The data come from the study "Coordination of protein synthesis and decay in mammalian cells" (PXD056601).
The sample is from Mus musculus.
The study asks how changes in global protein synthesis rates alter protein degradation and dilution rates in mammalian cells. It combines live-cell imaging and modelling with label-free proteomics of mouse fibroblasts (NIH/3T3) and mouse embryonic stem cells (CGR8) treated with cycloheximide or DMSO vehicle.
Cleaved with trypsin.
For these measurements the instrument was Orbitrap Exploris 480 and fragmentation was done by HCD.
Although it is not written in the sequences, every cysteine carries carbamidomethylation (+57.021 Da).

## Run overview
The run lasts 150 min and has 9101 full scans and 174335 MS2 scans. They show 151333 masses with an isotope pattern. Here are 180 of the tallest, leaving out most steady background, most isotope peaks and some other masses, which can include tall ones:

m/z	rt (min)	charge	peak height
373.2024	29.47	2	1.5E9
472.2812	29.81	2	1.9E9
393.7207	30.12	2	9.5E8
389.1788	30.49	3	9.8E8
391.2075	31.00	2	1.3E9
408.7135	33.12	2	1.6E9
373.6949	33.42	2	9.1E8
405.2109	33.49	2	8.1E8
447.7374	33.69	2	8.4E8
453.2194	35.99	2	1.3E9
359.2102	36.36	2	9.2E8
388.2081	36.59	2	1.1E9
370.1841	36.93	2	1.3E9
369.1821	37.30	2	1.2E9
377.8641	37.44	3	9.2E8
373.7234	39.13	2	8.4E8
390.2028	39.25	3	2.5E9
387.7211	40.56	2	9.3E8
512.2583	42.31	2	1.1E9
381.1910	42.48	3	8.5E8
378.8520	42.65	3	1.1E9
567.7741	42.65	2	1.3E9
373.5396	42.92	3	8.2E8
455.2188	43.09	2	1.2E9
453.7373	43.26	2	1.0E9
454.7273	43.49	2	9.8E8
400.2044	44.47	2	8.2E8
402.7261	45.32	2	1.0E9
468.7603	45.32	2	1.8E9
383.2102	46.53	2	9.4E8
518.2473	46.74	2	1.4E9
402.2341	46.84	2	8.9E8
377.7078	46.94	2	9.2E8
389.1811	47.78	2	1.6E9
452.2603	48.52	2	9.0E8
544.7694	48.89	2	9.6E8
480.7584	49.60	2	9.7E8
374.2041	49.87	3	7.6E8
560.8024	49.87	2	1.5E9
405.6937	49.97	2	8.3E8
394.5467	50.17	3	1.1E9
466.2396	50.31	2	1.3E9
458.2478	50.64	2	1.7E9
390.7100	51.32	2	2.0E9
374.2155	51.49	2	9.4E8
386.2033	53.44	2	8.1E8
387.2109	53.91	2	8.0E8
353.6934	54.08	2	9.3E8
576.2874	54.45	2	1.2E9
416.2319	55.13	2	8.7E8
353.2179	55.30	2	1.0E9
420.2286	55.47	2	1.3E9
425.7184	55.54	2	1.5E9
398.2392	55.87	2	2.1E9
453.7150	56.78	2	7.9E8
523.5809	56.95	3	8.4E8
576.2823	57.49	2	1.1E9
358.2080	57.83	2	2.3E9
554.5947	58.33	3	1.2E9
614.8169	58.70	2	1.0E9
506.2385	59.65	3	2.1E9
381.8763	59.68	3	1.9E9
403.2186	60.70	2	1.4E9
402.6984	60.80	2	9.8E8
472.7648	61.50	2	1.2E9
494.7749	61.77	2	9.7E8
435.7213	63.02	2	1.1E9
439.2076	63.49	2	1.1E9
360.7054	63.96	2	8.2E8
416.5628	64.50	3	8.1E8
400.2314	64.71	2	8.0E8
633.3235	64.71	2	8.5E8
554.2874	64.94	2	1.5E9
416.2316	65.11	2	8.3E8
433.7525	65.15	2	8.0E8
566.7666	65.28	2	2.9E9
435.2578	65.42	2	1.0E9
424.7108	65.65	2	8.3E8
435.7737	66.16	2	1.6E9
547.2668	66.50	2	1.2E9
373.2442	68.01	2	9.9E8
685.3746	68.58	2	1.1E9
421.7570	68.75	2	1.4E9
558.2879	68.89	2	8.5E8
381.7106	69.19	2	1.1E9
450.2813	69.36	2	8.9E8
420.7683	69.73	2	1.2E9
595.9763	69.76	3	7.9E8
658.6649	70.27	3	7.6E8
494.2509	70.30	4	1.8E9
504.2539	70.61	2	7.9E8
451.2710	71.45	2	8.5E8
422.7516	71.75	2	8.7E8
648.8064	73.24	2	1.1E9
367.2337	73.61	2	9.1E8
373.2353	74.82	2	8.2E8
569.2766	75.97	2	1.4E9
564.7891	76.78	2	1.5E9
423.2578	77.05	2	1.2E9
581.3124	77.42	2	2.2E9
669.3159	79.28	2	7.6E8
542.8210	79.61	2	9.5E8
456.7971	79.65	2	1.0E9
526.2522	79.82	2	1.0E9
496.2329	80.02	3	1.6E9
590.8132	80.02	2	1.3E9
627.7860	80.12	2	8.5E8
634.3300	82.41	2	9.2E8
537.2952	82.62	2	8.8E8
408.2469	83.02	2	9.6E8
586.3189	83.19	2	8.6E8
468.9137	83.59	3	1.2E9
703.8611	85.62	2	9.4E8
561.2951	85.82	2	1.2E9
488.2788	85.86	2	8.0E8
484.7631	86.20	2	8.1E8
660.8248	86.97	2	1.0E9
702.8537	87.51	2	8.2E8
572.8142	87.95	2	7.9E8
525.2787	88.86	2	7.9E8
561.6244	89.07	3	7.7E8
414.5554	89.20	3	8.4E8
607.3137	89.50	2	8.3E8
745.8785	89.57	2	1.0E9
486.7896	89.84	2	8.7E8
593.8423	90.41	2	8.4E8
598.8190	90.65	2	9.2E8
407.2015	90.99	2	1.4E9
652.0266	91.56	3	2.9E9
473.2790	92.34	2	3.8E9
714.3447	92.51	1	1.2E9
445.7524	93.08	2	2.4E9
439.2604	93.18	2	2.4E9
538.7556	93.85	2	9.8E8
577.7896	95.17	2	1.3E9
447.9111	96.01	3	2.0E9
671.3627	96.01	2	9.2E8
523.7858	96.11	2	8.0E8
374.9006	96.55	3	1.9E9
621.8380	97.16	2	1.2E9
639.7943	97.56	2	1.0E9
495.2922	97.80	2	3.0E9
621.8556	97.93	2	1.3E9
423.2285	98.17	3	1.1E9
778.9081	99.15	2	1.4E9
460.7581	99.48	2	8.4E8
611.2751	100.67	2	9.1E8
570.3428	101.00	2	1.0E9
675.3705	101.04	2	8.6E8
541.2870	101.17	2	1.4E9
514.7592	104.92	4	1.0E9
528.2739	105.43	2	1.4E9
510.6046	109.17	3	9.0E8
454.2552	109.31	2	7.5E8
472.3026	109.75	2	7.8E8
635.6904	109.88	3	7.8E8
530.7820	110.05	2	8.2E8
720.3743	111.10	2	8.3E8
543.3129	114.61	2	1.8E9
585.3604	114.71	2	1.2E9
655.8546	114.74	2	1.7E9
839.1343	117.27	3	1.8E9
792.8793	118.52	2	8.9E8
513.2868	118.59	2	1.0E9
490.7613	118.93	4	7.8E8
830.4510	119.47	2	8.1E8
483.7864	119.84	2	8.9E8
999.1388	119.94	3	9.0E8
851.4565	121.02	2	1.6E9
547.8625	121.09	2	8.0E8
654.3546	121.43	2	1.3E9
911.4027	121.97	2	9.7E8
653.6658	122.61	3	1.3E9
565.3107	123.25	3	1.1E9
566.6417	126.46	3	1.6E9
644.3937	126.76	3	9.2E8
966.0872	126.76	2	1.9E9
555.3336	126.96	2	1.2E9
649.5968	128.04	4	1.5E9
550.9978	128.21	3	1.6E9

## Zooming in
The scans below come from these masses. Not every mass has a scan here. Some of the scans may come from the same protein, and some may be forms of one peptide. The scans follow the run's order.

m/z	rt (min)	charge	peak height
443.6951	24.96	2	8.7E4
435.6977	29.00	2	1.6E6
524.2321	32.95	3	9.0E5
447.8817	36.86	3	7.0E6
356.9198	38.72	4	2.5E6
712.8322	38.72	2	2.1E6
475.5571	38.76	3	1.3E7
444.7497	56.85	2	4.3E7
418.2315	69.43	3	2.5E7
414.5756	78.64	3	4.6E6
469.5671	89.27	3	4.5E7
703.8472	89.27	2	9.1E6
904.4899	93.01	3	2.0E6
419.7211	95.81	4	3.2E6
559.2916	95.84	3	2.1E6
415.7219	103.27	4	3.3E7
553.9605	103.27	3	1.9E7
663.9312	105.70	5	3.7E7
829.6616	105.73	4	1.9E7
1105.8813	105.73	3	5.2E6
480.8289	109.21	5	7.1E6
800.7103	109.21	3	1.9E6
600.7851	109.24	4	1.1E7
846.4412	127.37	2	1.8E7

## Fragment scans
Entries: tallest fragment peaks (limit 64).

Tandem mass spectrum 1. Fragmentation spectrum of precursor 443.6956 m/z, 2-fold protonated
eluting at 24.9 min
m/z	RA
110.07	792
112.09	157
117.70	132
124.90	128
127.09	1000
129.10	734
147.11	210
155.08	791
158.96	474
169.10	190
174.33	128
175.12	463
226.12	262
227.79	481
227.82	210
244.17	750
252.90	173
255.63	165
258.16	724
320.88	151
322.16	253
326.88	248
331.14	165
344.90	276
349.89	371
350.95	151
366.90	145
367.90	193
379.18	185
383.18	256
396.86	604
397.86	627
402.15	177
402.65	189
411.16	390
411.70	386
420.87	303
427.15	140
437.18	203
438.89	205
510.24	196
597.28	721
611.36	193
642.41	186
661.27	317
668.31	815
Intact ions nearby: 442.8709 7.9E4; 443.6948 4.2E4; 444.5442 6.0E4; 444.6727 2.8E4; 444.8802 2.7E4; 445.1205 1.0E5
Assignment: GPASHDM(ox)R [98%]
Source protein: Cleavage stimulation factor subunit 2 tau variant (Cstf2t, Q8C7E9)
Peak identities: 110.07 [immonium H]; 112.09 [immonium R-17]; 127.09 [a2]; 155.08 [b2]; 175.12 [y1]; 226.12 [b3]; 258.16 [y2-64]; 322.16 [y2]; 331.14 [y5^2]; 411.70 [precursor-64^2]; 437.18 [y3]; 510.24 [y4-64]; 661.27 [y5]

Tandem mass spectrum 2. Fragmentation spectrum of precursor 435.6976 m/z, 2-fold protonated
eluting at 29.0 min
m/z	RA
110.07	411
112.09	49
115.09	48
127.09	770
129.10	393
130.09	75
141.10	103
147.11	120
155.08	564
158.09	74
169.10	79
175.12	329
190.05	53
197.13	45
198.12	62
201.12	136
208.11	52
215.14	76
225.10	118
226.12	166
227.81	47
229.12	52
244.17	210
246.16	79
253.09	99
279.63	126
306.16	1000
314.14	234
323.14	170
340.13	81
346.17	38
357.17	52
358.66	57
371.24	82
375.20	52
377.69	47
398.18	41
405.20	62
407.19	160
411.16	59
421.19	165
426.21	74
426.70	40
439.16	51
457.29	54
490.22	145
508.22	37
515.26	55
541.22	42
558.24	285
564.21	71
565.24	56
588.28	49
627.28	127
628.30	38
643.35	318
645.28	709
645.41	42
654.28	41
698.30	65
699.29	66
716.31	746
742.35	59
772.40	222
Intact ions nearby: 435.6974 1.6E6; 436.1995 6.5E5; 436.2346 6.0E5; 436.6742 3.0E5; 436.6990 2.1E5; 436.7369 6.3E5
Relative to scan 1, this peptide measures about 16.00 Da lighter. Shared peaks include that scan's b2, b3 and y1. Shifted by that mass, divided by the ion's charge: that scan's y2 to 306.16, y3 to 421.19, y5 to 645.28, y5^2 to 323.14.
Assignment: GPASHDMR [99%]
Source protein: Cleavage stimulation factor subunit 2 tau variant (Cstf2t, Q8C7E9)
Peak identities: 110.07 [immonium H]; 112.09 [immonium R-17]; 127.09 [a2]; 141.10 [PA-28 internal]; 155.08 [b2]; 158.09 [y1-17]; 169.10 [PA internal]; 175.12 [y1]; 198.12 [a3]; 208.11 [b3-18]; 225.10 [SH internal]; 226.12 [b3]; 253.09 [HD internal]; 279.63 [y4^2]; 306.16 [y2]; 323.14 [y5^2]; 340.13 [SHD internal]; 358.66 [y6^2]; 398.18 [y7-18^2]; 407.19 [y7^2]; 411.16 [ASHD internal]; 421.19 [y3]; 508.22 [PASHD internal]; 541.22 [y4-17]; 558.24 [y4]; 565.24 [b6]; 645.28 [y5]; 698.30 [y6-18]; 699.29 [y6-17]; 716.31 [y6]

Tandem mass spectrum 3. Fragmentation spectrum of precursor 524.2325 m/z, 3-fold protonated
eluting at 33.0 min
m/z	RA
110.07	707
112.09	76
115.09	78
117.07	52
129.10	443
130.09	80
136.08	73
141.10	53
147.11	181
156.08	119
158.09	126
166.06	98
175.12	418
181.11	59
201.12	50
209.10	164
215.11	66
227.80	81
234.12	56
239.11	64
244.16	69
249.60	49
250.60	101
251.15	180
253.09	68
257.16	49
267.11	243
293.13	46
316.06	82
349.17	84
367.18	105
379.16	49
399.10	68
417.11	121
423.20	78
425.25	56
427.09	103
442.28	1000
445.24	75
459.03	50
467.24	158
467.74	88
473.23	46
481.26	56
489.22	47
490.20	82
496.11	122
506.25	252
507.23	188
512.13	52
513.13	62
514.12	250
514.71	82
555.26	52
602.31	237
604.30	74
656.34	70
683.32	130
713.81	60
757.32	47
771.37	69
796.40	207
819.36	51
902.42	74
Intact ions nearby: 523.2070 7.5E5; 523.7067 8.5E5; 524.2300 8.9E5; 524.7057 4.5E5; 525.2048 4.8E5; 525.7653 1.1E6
Assignment: GSGGDSAHGGPEATASGR [60%]; or DYVMEDDVNMAIR [5%]
More than one peptide fits the precursor and some of the fragments.
Source protein: Zinc finger protein 703 (Znf703, P0CL69), if the peptide is right
Peak identities under the best match: 110.07 [immonium H]; 112.09 [immonium R-17]; 117.07 [a2]; 158.09 [y1-17]; 175.12 [y1]; 215.11 [y2-17]; 713.81 [y16^2]; 757.32 [y17^2]; 771.37 [y8-17]; 902.42 [y10]

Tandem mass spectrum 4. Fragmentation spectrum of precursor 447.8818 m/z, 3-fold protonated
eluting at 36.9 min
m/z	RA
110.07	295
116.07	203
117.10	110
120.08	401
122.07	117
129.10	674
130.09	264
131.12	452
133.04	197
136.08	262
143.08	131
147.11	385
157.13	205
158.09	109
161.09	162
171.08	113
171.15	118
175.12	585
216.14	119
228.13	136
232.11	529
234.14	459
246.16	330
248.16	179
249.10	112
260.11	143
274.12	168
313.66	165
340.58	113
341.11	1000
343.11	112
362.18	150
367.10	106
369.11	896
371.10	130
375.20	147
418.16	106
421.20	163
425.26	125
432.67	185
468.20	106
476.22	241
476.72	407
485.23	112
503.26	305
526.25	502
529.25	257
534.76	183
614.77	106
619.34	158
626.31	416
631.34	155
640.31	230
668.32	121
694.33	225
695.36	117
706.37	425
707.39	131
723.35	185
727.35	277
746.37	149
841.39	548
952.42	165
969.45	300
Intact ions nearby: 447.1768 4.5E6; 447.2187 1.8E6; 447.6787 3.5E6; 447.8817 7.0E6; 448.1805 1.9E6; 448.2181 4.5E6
Assignment: LCVQNSHQEAR [99%]
Source protein: Cleavage stimulation factor subunit 2 tau variant (Cstf2t, Q8C7E9)
Peak identities: 110.07 [immonium H]; 133.04 [immonium C(cam)]; 158.09 [y1-17]; 175.12 [y1]; 246.16 [y2]; 274.12 [b2]; 375.20 [y3]; 421.20 [y7^2]; 476.22 [y8-18^2]; 476.72 [y8-17^2]; 485.23 [y8^2]; 503.26 [y4]; 526.25 [y9-17^2]; 534.76 [y9^2]; 614.77 [y10^2]; 640.31 [y5]; 727.35 [y6]; 841.39 [y7]; 952.42 [y8-17]; 969.45 [y8]

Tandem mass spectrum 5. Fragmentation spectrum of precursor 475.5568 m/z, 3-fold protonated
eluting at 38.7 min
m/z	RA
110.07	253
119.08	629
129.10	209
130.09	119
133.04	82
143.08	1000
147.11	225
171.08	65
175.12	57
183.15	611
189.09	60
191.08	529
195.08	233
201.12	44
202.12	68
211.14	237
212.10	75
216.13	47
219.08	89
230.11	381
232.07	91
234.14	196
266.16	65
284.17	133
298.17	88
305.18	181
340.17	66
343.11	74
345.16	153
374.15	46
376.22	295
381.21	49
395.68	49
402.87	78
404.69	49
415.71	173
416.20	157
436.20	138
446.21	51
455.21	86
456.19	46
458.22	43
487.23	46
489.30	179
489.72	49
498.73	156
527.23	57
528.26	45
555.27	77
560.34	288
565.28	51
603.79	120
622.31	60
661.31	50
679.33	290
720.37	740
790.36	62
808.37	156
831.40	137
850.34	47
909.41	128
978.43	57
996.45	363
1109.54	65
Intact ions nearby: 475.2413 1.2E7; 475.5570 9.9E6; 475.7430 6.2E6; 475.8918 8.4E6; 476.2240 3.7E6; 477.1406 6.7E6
Assignment: SMPLSTEGGGSHHK [99%]
Source protein: Heterogeneous nuclear ribonucleoprotein L-like (Hnrnpll, Q921F4)
Peak identities: 110.07 [immonium H]; 129.10 [y1-18]; 130.09 [y1-17]; 147.11 [y1]; 191.08 [a2]; 219.08 [b2]; 266.16 [y2-18]; 284.17 [y2]; 298.17 [PLS internal]; 340.17 [y7^2]; 395.68 [y8-18^2]; 402.87 [y12^3]; 404.69 [y8^2]; 446.21 [y9-18^2]; 455.21 [y9^2]; 489.72 [y10-18^2]; 498.73 [y10^2]; 555.27 [y11^2]; 565.28 [y5]; 603.79 [y12^2]; 622.31 [y6]; 661.31 [y7-18]; 679.33 [y7]; 790.36 [y8-18]; 808.37 [y8]; 909.41 [y9]; 978.43 [y10-18]; 996.45 [y10]; 1109.54 [y11]
Apparently also in the isolation window: TQCALAASK, 2+, precursor 475.24. Ions: 230.11 [b2]; 234.14 [y2]; 305.18 [y3]; 376.22 [y4]; 489.30 [y5]; 560.34 [y6]; 720.37 [y7]

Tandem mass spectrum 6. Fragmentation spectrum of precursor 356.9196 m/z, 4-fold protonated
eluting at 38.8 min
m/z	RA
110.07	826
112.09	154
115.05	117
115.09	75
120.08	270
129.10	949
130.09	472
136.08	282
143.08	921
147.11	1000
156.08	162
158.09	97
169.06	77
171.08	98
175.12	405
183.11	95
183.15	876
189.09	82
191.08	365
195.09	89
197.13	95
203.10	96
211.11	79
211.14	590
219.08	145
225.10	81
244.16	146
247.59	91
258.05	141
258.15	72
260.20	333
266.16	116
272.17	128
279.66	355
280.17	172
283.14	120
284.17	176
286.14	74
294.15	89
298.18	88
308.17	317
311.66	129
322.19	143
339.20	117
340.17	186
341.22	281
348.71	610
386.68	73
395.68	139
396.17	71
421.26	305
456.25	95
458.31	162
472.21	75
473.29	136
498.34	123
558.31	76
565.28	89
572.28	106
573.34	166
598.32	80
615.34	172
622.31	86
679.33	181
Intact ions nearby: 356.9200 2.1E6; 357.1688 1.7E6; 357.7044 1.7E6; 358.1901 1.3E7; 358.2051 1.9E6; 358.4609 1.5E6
The same neutral mass as scan 5, at another charge and at about the same time. Recurring here: scan 5's b2, y1, y2, y5, y6, y7 and y7^2.
Assignment: SMPLSTEGGGSHHK [90%]
Source protein: Heterogeneous nuclear ribonucleoprotein L-like (Hnrnpll, Q921F4)
Peak identities: 110.07 [immonium H]; 129.10 [y1-18]; 130.09 [y1-17]; 147.11 [y1]; 191.08 [a2]; 219.08 [b2]; 266.16 [y2-18]; 280.17 [PLS-18 internal]; 283.14 [y5^2]; 284.17 [y2]; 298.18 [PLS internal]; 311.66 [y6^2]; 340.17 [y7^2]; 395.68 [y8-18^2]; 396.17 [y8-17^2]; 565.28 [y5]; 622.31 [y6]; 679.33 [y7]

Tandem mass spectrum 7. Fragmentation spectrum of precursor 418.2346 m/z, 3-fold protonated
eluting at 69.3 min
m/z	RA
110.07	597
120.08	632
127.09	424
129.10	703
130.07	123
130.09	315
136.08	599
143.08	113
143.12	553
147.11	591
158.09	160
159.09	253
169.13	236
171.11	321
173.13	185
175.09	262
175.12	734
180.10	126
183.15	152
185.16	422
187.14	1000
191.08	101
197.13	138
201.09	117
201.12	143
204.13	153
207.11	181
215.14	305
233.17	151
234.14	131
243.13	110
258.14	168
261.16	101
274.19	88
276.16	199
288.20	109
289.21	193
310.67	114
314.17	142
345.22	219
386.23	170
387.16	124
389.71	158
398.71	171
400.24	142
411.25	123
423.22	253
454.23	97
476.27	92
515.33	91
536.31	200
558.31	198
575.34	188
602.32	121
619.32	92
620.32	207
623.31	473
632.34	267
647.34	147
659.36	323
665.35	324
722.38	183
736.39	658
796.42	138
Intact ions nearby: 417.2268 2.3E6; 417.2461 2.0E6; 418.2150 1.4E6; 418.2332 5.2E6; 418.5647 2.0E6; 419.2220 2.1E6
Assignment: TILEHTFHVR [90%]
Source protein: Glycine--tRNA ligase (Gars1, Q9CZD3)
Peak identities: 110.07 [immonium H]; 120.08 [immonium F]; 158.09 [y1-17]; 175.12 [y1]; 187.14 [a2]; 197.13 [b2-18]; 215.14 [b2]; 274.19 [y2]; 389.71 [y6-18^2]; 398.71 [y6^2]; 411.25 [y3]; 454.23 [y7-18^2]; 558.31 [y4]; 659.36 [y5]; 796.42 [y6]

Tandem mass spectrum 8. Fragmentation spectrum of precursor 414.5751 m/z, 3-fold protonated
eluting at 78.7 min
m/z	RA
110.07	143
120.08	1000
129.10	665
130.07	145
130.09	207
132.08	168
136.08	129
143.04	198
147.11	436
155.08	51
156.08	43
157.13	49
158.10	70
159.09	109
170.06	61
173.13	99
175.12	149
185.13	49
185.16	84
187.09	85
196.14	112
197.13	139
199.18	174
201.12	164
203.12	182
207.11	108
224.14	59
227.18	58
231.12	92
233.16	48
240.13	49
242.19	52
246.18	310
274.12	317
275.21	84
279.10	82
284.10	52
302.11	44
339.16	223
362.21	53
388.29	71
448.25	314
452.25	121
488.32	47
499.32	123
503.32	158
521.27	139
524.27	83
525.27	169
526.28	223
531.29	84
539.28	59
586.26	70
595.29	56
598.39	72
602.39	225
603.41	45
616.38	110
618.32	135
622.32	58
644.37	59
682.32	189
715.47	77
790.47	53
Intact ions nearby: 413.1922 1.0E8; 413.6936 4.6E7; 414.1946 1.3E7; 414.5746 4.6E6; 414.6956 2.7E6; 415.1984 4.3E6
Assignment: QID(-h2o)LSTVDLKK [55%]; or QIDLST(-h2o)VDLKK [10%]
Positional isomers that this scan does not fully resolve.
Source protein: Mesencephalic astrocyte-derived neurotrophic factor (Manf, Q9CXI5), if the peptide is right
Peak identities under the best match: 129.10 [y1-18]; 130.09 [y1-17]; 147.11 [y1]; 224.14 [b2-18]; 275.21 [y2]; 339.16 [b3]; 388.29 [y3]; 452.25 [b4]; 503.32 [y4]; 521.27 [b5-18]; 539.28 [b5]; 602.39 [y5]; 622.32 [b6-18]; 790.47 [y7]

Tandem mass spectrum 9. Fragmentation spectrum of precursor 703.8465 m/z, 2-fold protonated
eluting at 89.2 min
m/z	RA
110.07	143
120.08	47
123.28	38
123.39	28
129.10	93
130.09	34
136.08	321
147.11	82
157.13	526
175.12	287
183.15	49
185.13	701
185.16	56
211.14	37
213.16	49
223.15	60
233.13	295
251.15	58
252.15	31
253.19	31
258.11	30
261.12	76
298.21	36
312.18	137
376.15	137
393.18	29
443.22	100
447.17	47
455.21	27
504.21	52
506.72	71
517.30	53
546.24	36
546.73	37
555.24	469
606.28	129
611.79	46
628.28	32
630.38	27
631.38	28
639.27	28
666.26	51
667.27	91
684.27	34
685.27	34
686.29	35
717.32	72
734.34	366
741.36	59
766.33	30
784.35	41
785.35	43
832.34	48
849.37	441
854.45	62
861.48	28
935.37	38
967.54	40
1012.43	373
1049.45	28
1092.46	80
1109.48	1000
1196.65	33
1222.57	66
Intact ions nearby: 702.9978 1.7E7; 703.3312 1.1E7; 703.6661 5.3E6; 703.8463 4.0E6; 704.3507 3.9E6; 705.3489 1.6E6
Assignment: ALLPYDQYMHR [99%]
Source protein: Glucose-6-phosphate isomerase (Gpi, P06745)
Peak identities: 110.07 [immonium H]; 136.08 [immonium Y]; 157.13 [a2]; 175.12 [y1]; 183.15 [LP-28 internal]; 185.13 [b2]; 211.14 [LP internal]; 233.13 [PY-28 internal]; 261.12 [PY internal]; 298.21 [b3]; 312.18 [y2]; 376.15 [PYD internal]; 443.22 [y3]; 504.21 [PYDQ internal]; 506.72 [y7^2]; 546.24 [y8-18^2]; 546.73 [y8-17^2]; 555.24 [y8^2]; 606.28 [y4]; 611.79 [y9^2]; 667.27 [PYDQY internal]; 717.32 [y5-17]; 734.34 [y5]; 832.34 [y6-17]; 849.37 [y6]; 1012.43 [y7]; 1092.46 [y8-17]; 1109.48 [y8]; 1222.57 [y9]

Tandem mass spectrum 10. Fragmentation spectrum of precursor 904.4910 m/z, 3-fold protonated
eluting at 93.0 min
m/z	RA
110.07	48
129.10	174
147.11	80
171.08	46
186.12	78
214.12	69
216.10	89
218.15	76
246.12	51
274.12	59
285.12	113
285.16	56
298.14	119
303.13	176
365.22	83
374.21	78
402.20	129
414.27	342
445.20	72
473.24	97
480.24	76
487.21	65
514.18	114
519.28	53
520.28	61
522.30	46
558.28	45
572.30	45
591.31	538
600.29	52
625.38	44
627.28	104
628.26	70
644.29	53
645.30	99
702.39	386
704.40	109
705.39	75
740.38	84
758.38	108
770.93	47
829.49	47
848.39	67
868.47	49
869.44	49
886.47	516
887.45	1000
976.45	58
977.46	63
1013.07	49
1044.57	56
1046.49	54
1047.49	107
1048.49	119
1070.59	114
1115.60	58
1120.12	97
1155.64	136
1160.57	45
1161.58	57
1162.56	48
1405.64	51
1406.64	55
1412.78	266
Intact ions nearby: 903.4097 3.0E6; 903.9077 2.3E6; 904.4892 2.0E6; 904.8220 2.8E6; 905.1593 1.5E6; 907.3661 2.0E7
Assignment: not identified

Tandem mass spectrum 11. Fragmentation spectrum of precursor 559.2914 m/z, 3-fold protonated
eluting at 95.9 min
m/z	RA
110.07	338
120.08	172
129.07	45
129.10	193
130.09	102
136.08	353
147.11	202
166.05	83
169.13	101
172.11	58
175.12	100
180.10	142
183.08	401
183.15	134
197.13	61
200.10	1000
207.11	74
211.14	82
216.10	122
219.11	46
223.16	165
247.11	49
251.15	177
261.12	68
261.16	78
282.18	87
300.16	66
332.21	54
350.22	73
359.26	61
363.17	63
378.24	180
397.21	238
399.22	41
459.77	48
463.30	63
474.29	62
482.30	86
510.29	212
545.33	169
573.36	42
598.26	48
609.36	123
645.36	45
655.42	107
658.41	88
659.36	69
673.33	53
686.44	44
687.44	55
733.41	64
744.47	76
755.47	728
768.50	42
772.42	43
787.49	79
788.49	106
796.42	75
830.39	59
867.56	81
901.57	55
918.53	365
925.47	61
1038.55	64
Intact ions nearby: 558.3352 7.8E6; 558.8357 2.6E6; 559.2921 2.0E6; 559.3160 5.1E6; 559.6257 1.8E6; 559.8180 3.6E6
Relative to scan 7, the neutral mass is about 423.17 Da heavier. Recurring here: that scan's y1, y5 and y6.
Assignment: IM(ox)YTILEHTFHVR [99%]
Source protein: Glycine--tRNA ligase (Gars1, Q9CZD3)
Peak identities: 110.07 [immonium H]; 120.08 [immonium F]; 136.08 [immonium Y]; 175.12 [y1]; 197.13 [b2-64]; 261.12 [b2]; 659.36 [y5]; 733.41 [b6-18]; 796.42 [y6]; 925.47 [y7]; 1038.55 [y8]
Apparently also in the isolation window: AQYPIADLVK, 2+, precursor 559.32. Ions: 147.11 [y1]; 200.10 [b2]; 359.26 [y3]; 363.17 [b3]; 474.29 [y4]; 545.33 [y5]; 658.41 [y6]; 755.47 [y7]; 918.53 [y8]

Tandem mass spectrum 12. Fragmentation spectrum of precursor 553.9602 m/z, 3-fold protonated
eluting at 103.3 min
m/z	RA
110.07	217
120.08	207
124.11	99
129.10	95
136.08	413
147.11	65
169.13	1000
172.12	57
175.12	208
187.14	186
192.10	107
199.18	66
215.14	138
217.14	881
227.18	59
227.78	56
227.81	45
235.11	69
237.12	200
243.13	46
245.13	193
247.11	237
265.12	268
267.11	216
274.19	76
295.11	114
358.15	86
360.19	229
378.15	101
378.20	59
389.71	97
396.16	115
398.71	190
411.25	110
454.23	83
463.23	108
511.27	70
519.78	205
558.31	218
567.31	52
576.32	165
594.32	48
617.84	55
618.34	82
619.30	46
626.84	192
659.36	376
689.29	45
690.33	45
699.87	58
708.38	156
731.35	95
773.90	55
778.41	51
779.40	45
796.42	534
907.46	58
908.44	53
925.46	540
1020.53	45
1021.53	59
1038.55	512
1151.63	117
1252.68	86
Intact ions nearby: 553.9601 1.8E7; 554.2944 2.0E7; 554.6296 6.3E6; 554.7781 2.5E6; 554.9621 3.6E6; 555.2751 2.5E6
Relative to scan 11, the neutral mass is about 15.99 Da lighter. The peaks in common include scan 11's y1, y5, y6, y7 and y8. Moved by the same mass: that scan's b2 to 245.13.
Assignment: IMYTILEHTFHVR [99%]
Source protein: Glycine--tRNA ligase (Gars1, Q9CZD3)
Peak identities: 110.07 [immonium H]; 120.08 [immonium F]; 136.08 [immonium Y]; 175.12 [y1]; 187.14 [TI-28 internal]; 199.18 [IL-28 internal]; 215.14 [TI internal]; 217.14 [a2]; 227.18 [IL internal]; 237.12 [YT-28 internal]; 243.13 [LE internal]; 245.13 [b2]; 247.11 [YT-18 internal]; 265.12 [YT internal]; 267.11 [MY-28 internal]; 274.19 [y2]; 295.11 [MY internal]; 360.19 [YTI-18 internal]; 378.15 [MYT-18 internal]; 378.20 [YTI internal]; 389.71 [y6-18^2]; 396.16 [MYT internal]; 398.71 [y6^2]; 411.25 [y3]; 454.23 [y7-18^2]; 463.23 [y7^2]; 519.78 [y8^2]; 558.31 [y4]; 567.31 [y9-18^2]; 576.32 [y9^2]; 617.84 [y10-18^2]; 618.34 [y10-18^2 M+1]; 626.84 [y10^2]; 659.36 [y5]; 708.38 [y11^2]; 773.90 [y12^2]; 778.41 [y6-18]; 779.40 [y6-17]; 796.42 [y6]; 907.46 [y7-18]; 908.44 [y7-17]; 925.46 [y7]; 1020.53 [y8-18]; 1038.55 [y8]; 1151.63 [y9]; 1252.68 [y10]

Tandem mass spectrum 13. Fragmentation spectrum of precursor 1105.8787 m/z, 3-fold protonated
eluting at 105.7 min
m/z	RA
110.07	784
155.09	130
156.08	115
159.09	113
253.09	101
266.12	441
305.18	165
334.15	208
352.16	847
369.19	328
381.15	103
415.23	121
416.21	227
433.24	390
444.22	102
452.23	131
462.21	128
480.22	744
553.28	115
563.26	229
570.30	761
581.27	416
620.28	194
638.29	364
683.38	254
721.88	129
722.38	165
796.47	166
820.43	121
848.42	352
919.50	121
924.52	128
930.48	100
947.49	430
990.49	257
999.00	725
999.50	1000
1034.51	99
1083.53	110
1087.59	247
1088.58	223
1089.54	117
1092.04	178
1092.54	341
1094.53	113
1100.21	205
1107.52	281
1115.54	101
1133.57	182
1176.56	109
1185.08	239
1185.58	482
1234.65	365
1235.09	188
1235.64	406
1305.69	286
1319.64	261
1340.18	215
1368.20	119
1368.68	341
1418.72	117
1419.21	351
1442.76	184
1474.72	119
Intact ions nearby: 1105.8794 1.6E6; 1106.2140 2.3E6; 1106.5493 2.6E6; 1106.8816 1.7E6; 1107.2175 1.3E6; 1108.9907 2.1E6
Assignment: VDHQTGPIVWGEPGTNGQHAFYQLIHQGTK [99%]
Source protein: Glucose-6-phosphate isomerase (Gpi, P06745)
Peak identities: 110.07 [immonium H]; 159.09 [immonium W]; 253.09 [DH internal]; 266.12 [HQ internal]; 305.18 [y3]; 334.15 [b3-18]; 352.16 [b3]; 381.15 [DHQ internal]; 415.23 [y4-18]; 416.21 [y4-17]; 433.24 [y4]; 462.21 [b4-18]; 480.22 [b4]; 563.26 [b5-18]; 570.30 [y5]; 581.27 [b5]; 620.28 [b6-18]; 638.29 [b6]; 683.38 [y6]; 721.88 [y12^2]; 722.38 [y12^2 M+1]; 796.47 [y7]; 820.43 [a8]; 848.42 [b8]; 919.50 [a9]; 924.52 [y8]; 947.49 [b9]; 990.49 [y18-17^2]; 999.00 [y18^2]; 999.50 [y18^2 M+1]; 1087.59 [y9]; 1092.04 [y20^2]; 1092.54 [y20^2 M+1]; 1100.21 [precursor-17^3]; 1133.57 [b10]; 1176.56 [y21-17^2]; 1185.08 [y21^2]; 1185.58 [y21^2 M+1]; 1234.65 [y10]; 1305.69 [y11]; 1319.64 [b12]; 1368.20 [y25^2]; 1418.72 [y26^2]; 1419.21 [y26^2 M+1]; 1442.76 [y12]

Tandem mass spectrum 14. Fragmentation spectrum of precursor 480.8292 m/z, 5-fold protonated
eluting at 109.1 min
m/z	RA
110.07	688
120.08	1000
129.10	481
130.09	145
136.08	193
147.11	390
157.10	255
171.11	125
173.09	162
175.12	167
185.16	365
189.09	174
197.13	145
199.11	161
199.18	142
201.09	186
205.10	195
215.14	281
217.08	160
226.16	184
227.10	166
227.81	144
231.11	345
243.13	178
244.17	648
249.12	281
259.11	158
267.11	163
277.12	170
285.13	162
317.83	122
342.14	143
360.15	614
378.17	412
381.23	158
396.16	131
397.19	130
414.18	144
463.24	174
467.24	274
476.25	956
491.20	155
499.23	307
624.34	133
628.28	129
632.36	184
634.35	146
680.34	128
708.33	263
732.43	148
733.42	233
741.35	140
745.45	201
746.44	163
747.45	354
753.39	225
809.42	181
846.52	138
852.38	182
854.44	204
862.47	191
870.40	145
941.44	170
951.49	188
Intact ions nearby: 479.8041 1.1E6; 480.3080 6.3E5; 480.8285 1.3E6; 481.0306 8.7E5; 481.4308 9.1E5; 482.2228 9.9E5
Assignment: EFTMAEIEHFVDPTEKDHPK [90%]
Source protein: Glycine--tRNA ligase (Gars1, Q9CZD3)
Peak identities: 110.07 [immonium H]; 120.08 [immonium F]; 129.10 [y1-18]; 130.09 [y1-17]; 147.11 [y1]; 171.11 [PT-28 internal]; 173.09 [AE-28 internal]; 199.11 [PT internal]; 201.09 [AE internal]; 215.14 [EI-28 internal]; 226.16 [y2-18]; 243.13 [EI internal]; 244.17 [y2]; 249.12 [a2]; 259.11 [b2-18]; 267.11 [EH internal]; 277.12 [b2]; 285.13 [HF internal]; 317.83 [y8^3]; 360.15 [b3-18]; 378.17 [b3]; 414.18 [EHF internal]; 467.24 [y8-18^2]; 476.25 [y8^2]; 499.23 [HFVD internal]; 624.34 [y5]; 708.33 [PTEKDH internal]; 753.39 [y6]; 854.44 [y7]; 951.49 [y8]

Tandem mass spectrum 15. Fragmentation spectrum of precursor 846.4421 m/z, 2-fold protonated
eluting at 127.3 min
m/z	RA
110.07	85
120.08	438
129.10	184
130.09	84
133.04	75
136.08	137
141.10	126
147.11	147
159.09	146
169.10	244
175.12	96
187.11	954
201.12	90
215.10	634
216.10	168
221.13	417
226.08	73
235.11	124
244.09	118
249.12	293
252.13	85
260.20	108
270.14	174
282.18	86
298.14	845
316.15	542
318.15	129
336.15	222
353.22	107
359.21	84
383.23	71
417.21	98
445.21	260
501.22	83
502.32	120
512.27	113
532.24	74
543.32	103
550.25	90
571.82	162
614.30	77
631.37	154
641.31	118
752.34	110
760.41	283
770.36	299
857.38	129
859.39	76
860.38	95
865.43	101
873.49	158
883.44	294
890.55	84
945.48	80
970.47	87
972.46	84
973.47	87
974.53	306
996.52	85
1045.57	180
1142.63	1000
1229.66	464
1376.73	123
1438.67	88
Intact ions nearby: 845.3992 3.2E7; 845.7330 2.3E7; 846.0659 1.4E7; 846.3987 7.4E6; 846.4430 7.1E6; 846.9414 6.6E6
Assignment: DVTFSPATIEEELIK [99%]
Source protein: Mesencephalic astrocyte-derived neurotrophic factor (Manf, Q9CXI5)
Peak identities: 120.08 [immonium F]; 129.10 [y1-18]; 130.09 [y1-17]; 141.10 [PA-28 internal]; 147.11 [y1]; 169.10 [PA internal]; 187.11 [a2]; 201.12 [VT internal]; 215.10 [b2]; 221.13 [TF-28 internal]; 235.11 [FS internal]; 249.12 [TF internal]; 252.13 [PAT-18 internal]; 260.20 [y2]; 270.14 [PAT internal]; 298.14 [b3-18]; 316.15 [b3]; 318.15 [TFS-18 internal]; 336.15 [TFS internal]; 383.23 [PATI internal]; 445.21 [b4-18]; 501.22 [IEEE internal]; 502.32 [y4]; 512.27 [PATIE internal]; 532.24 [b5-18]; 550.25 [b5]; 571.82 [y10^2]; 631.37 [y5]; 641.31 [PATIEE internal]; 760.41 [y6]; 873.49 [y7]; 974.53 [y8]; 1045.57 [y9]; 1142.63 [y10]; 1229.66 [y11]; 1376.73 [y12]

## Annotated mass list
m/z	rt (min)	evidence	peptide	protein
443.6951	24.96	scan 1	GPASHDM(ox)R	Cstf2t
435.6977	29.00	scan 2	GPASHDMR	Cstf2t
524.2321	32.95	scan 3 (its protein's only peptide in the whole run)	GSGGDSAHGGPEATASGR (uncertain)	Znf703, if the peptide is right (rests on one peptide)
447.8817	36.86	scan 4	LCVQNSHQEAR	Cstf2t
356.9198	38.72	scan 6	SMPLSTEGGGSHHK	Hnrnpll
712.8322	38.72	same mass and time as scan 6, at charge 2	SMPLSTEGGGSHHK	Hnrnpll
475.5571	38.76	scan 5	SMPLSTEGGGSHHK	Hnrnpll
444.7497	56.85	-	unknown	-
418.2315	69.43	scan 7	TILEHTFHVR	Gars1
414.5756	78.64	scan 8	QID(-h2o)LSTVDLKK (uncertain)	Manf, if the peptide is right
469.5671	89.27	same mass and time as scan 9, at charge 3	ALLPYDQYMHR	Gpi
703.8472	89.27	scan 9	ALLPYDQYMHR	Gpi
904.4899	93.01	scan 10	unknown	-
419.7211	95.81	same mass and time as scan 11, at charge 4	IM(ox)YTILEHTFHVR	Gars1
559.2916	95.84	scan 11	IM(ox)YTILEHTFHVR	Gars1
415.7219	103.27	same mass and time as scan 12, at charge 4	IMYTILEHTFHVR	Gars1
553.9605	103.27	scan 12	IMYTILEHTFHVR	Gars1
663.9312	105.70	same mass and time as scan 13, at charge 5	VDHQTGPIVWGEPGTNGQHAFYQLIHQGTK	Gpi
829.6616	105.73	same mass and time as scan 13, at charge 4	VDHQTGPIVWGEPGTNGQHAFYQLIHQGTK	Gpi
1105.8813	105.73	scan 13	VDHQTGPIVWGEPGTNGQHAFYQLIHQGTK	Gpi
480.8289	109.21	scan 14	EFTMAEIEHFVDPTEKDHPK	Gars1
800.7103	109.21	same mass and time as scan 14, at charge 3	EFTMAEIEHFVDPTEKDHPK	Gars1
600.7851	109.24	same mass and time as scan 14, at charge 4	EFTMAEIEHFVDPTEKDHPK	Gars1
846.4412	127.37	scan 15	DVTFSPATIEEELIK	Manf

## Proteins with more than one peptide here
- Scans 1, 2 and 4: 2 peptides of Cleavage stimulation factor subunit 2 tau variant (Cstf2t, Q8C7E9). These scans cover residues 149-159 and 383-390 of its 632 residues.
- Scans 7, 11, 12 and 14: 3 peptides of Glycine--tRNA ligase (Gars1, Q9CZD3). These scans cover residues 335-354 and 574-586 of its 729 residues.
- Scans 9 and 13: 2 peptides of Glucose-6-phosphate isomerase (Gpi, P06745). These scans cover residues 337-347 and 371-400 of its 558 residues.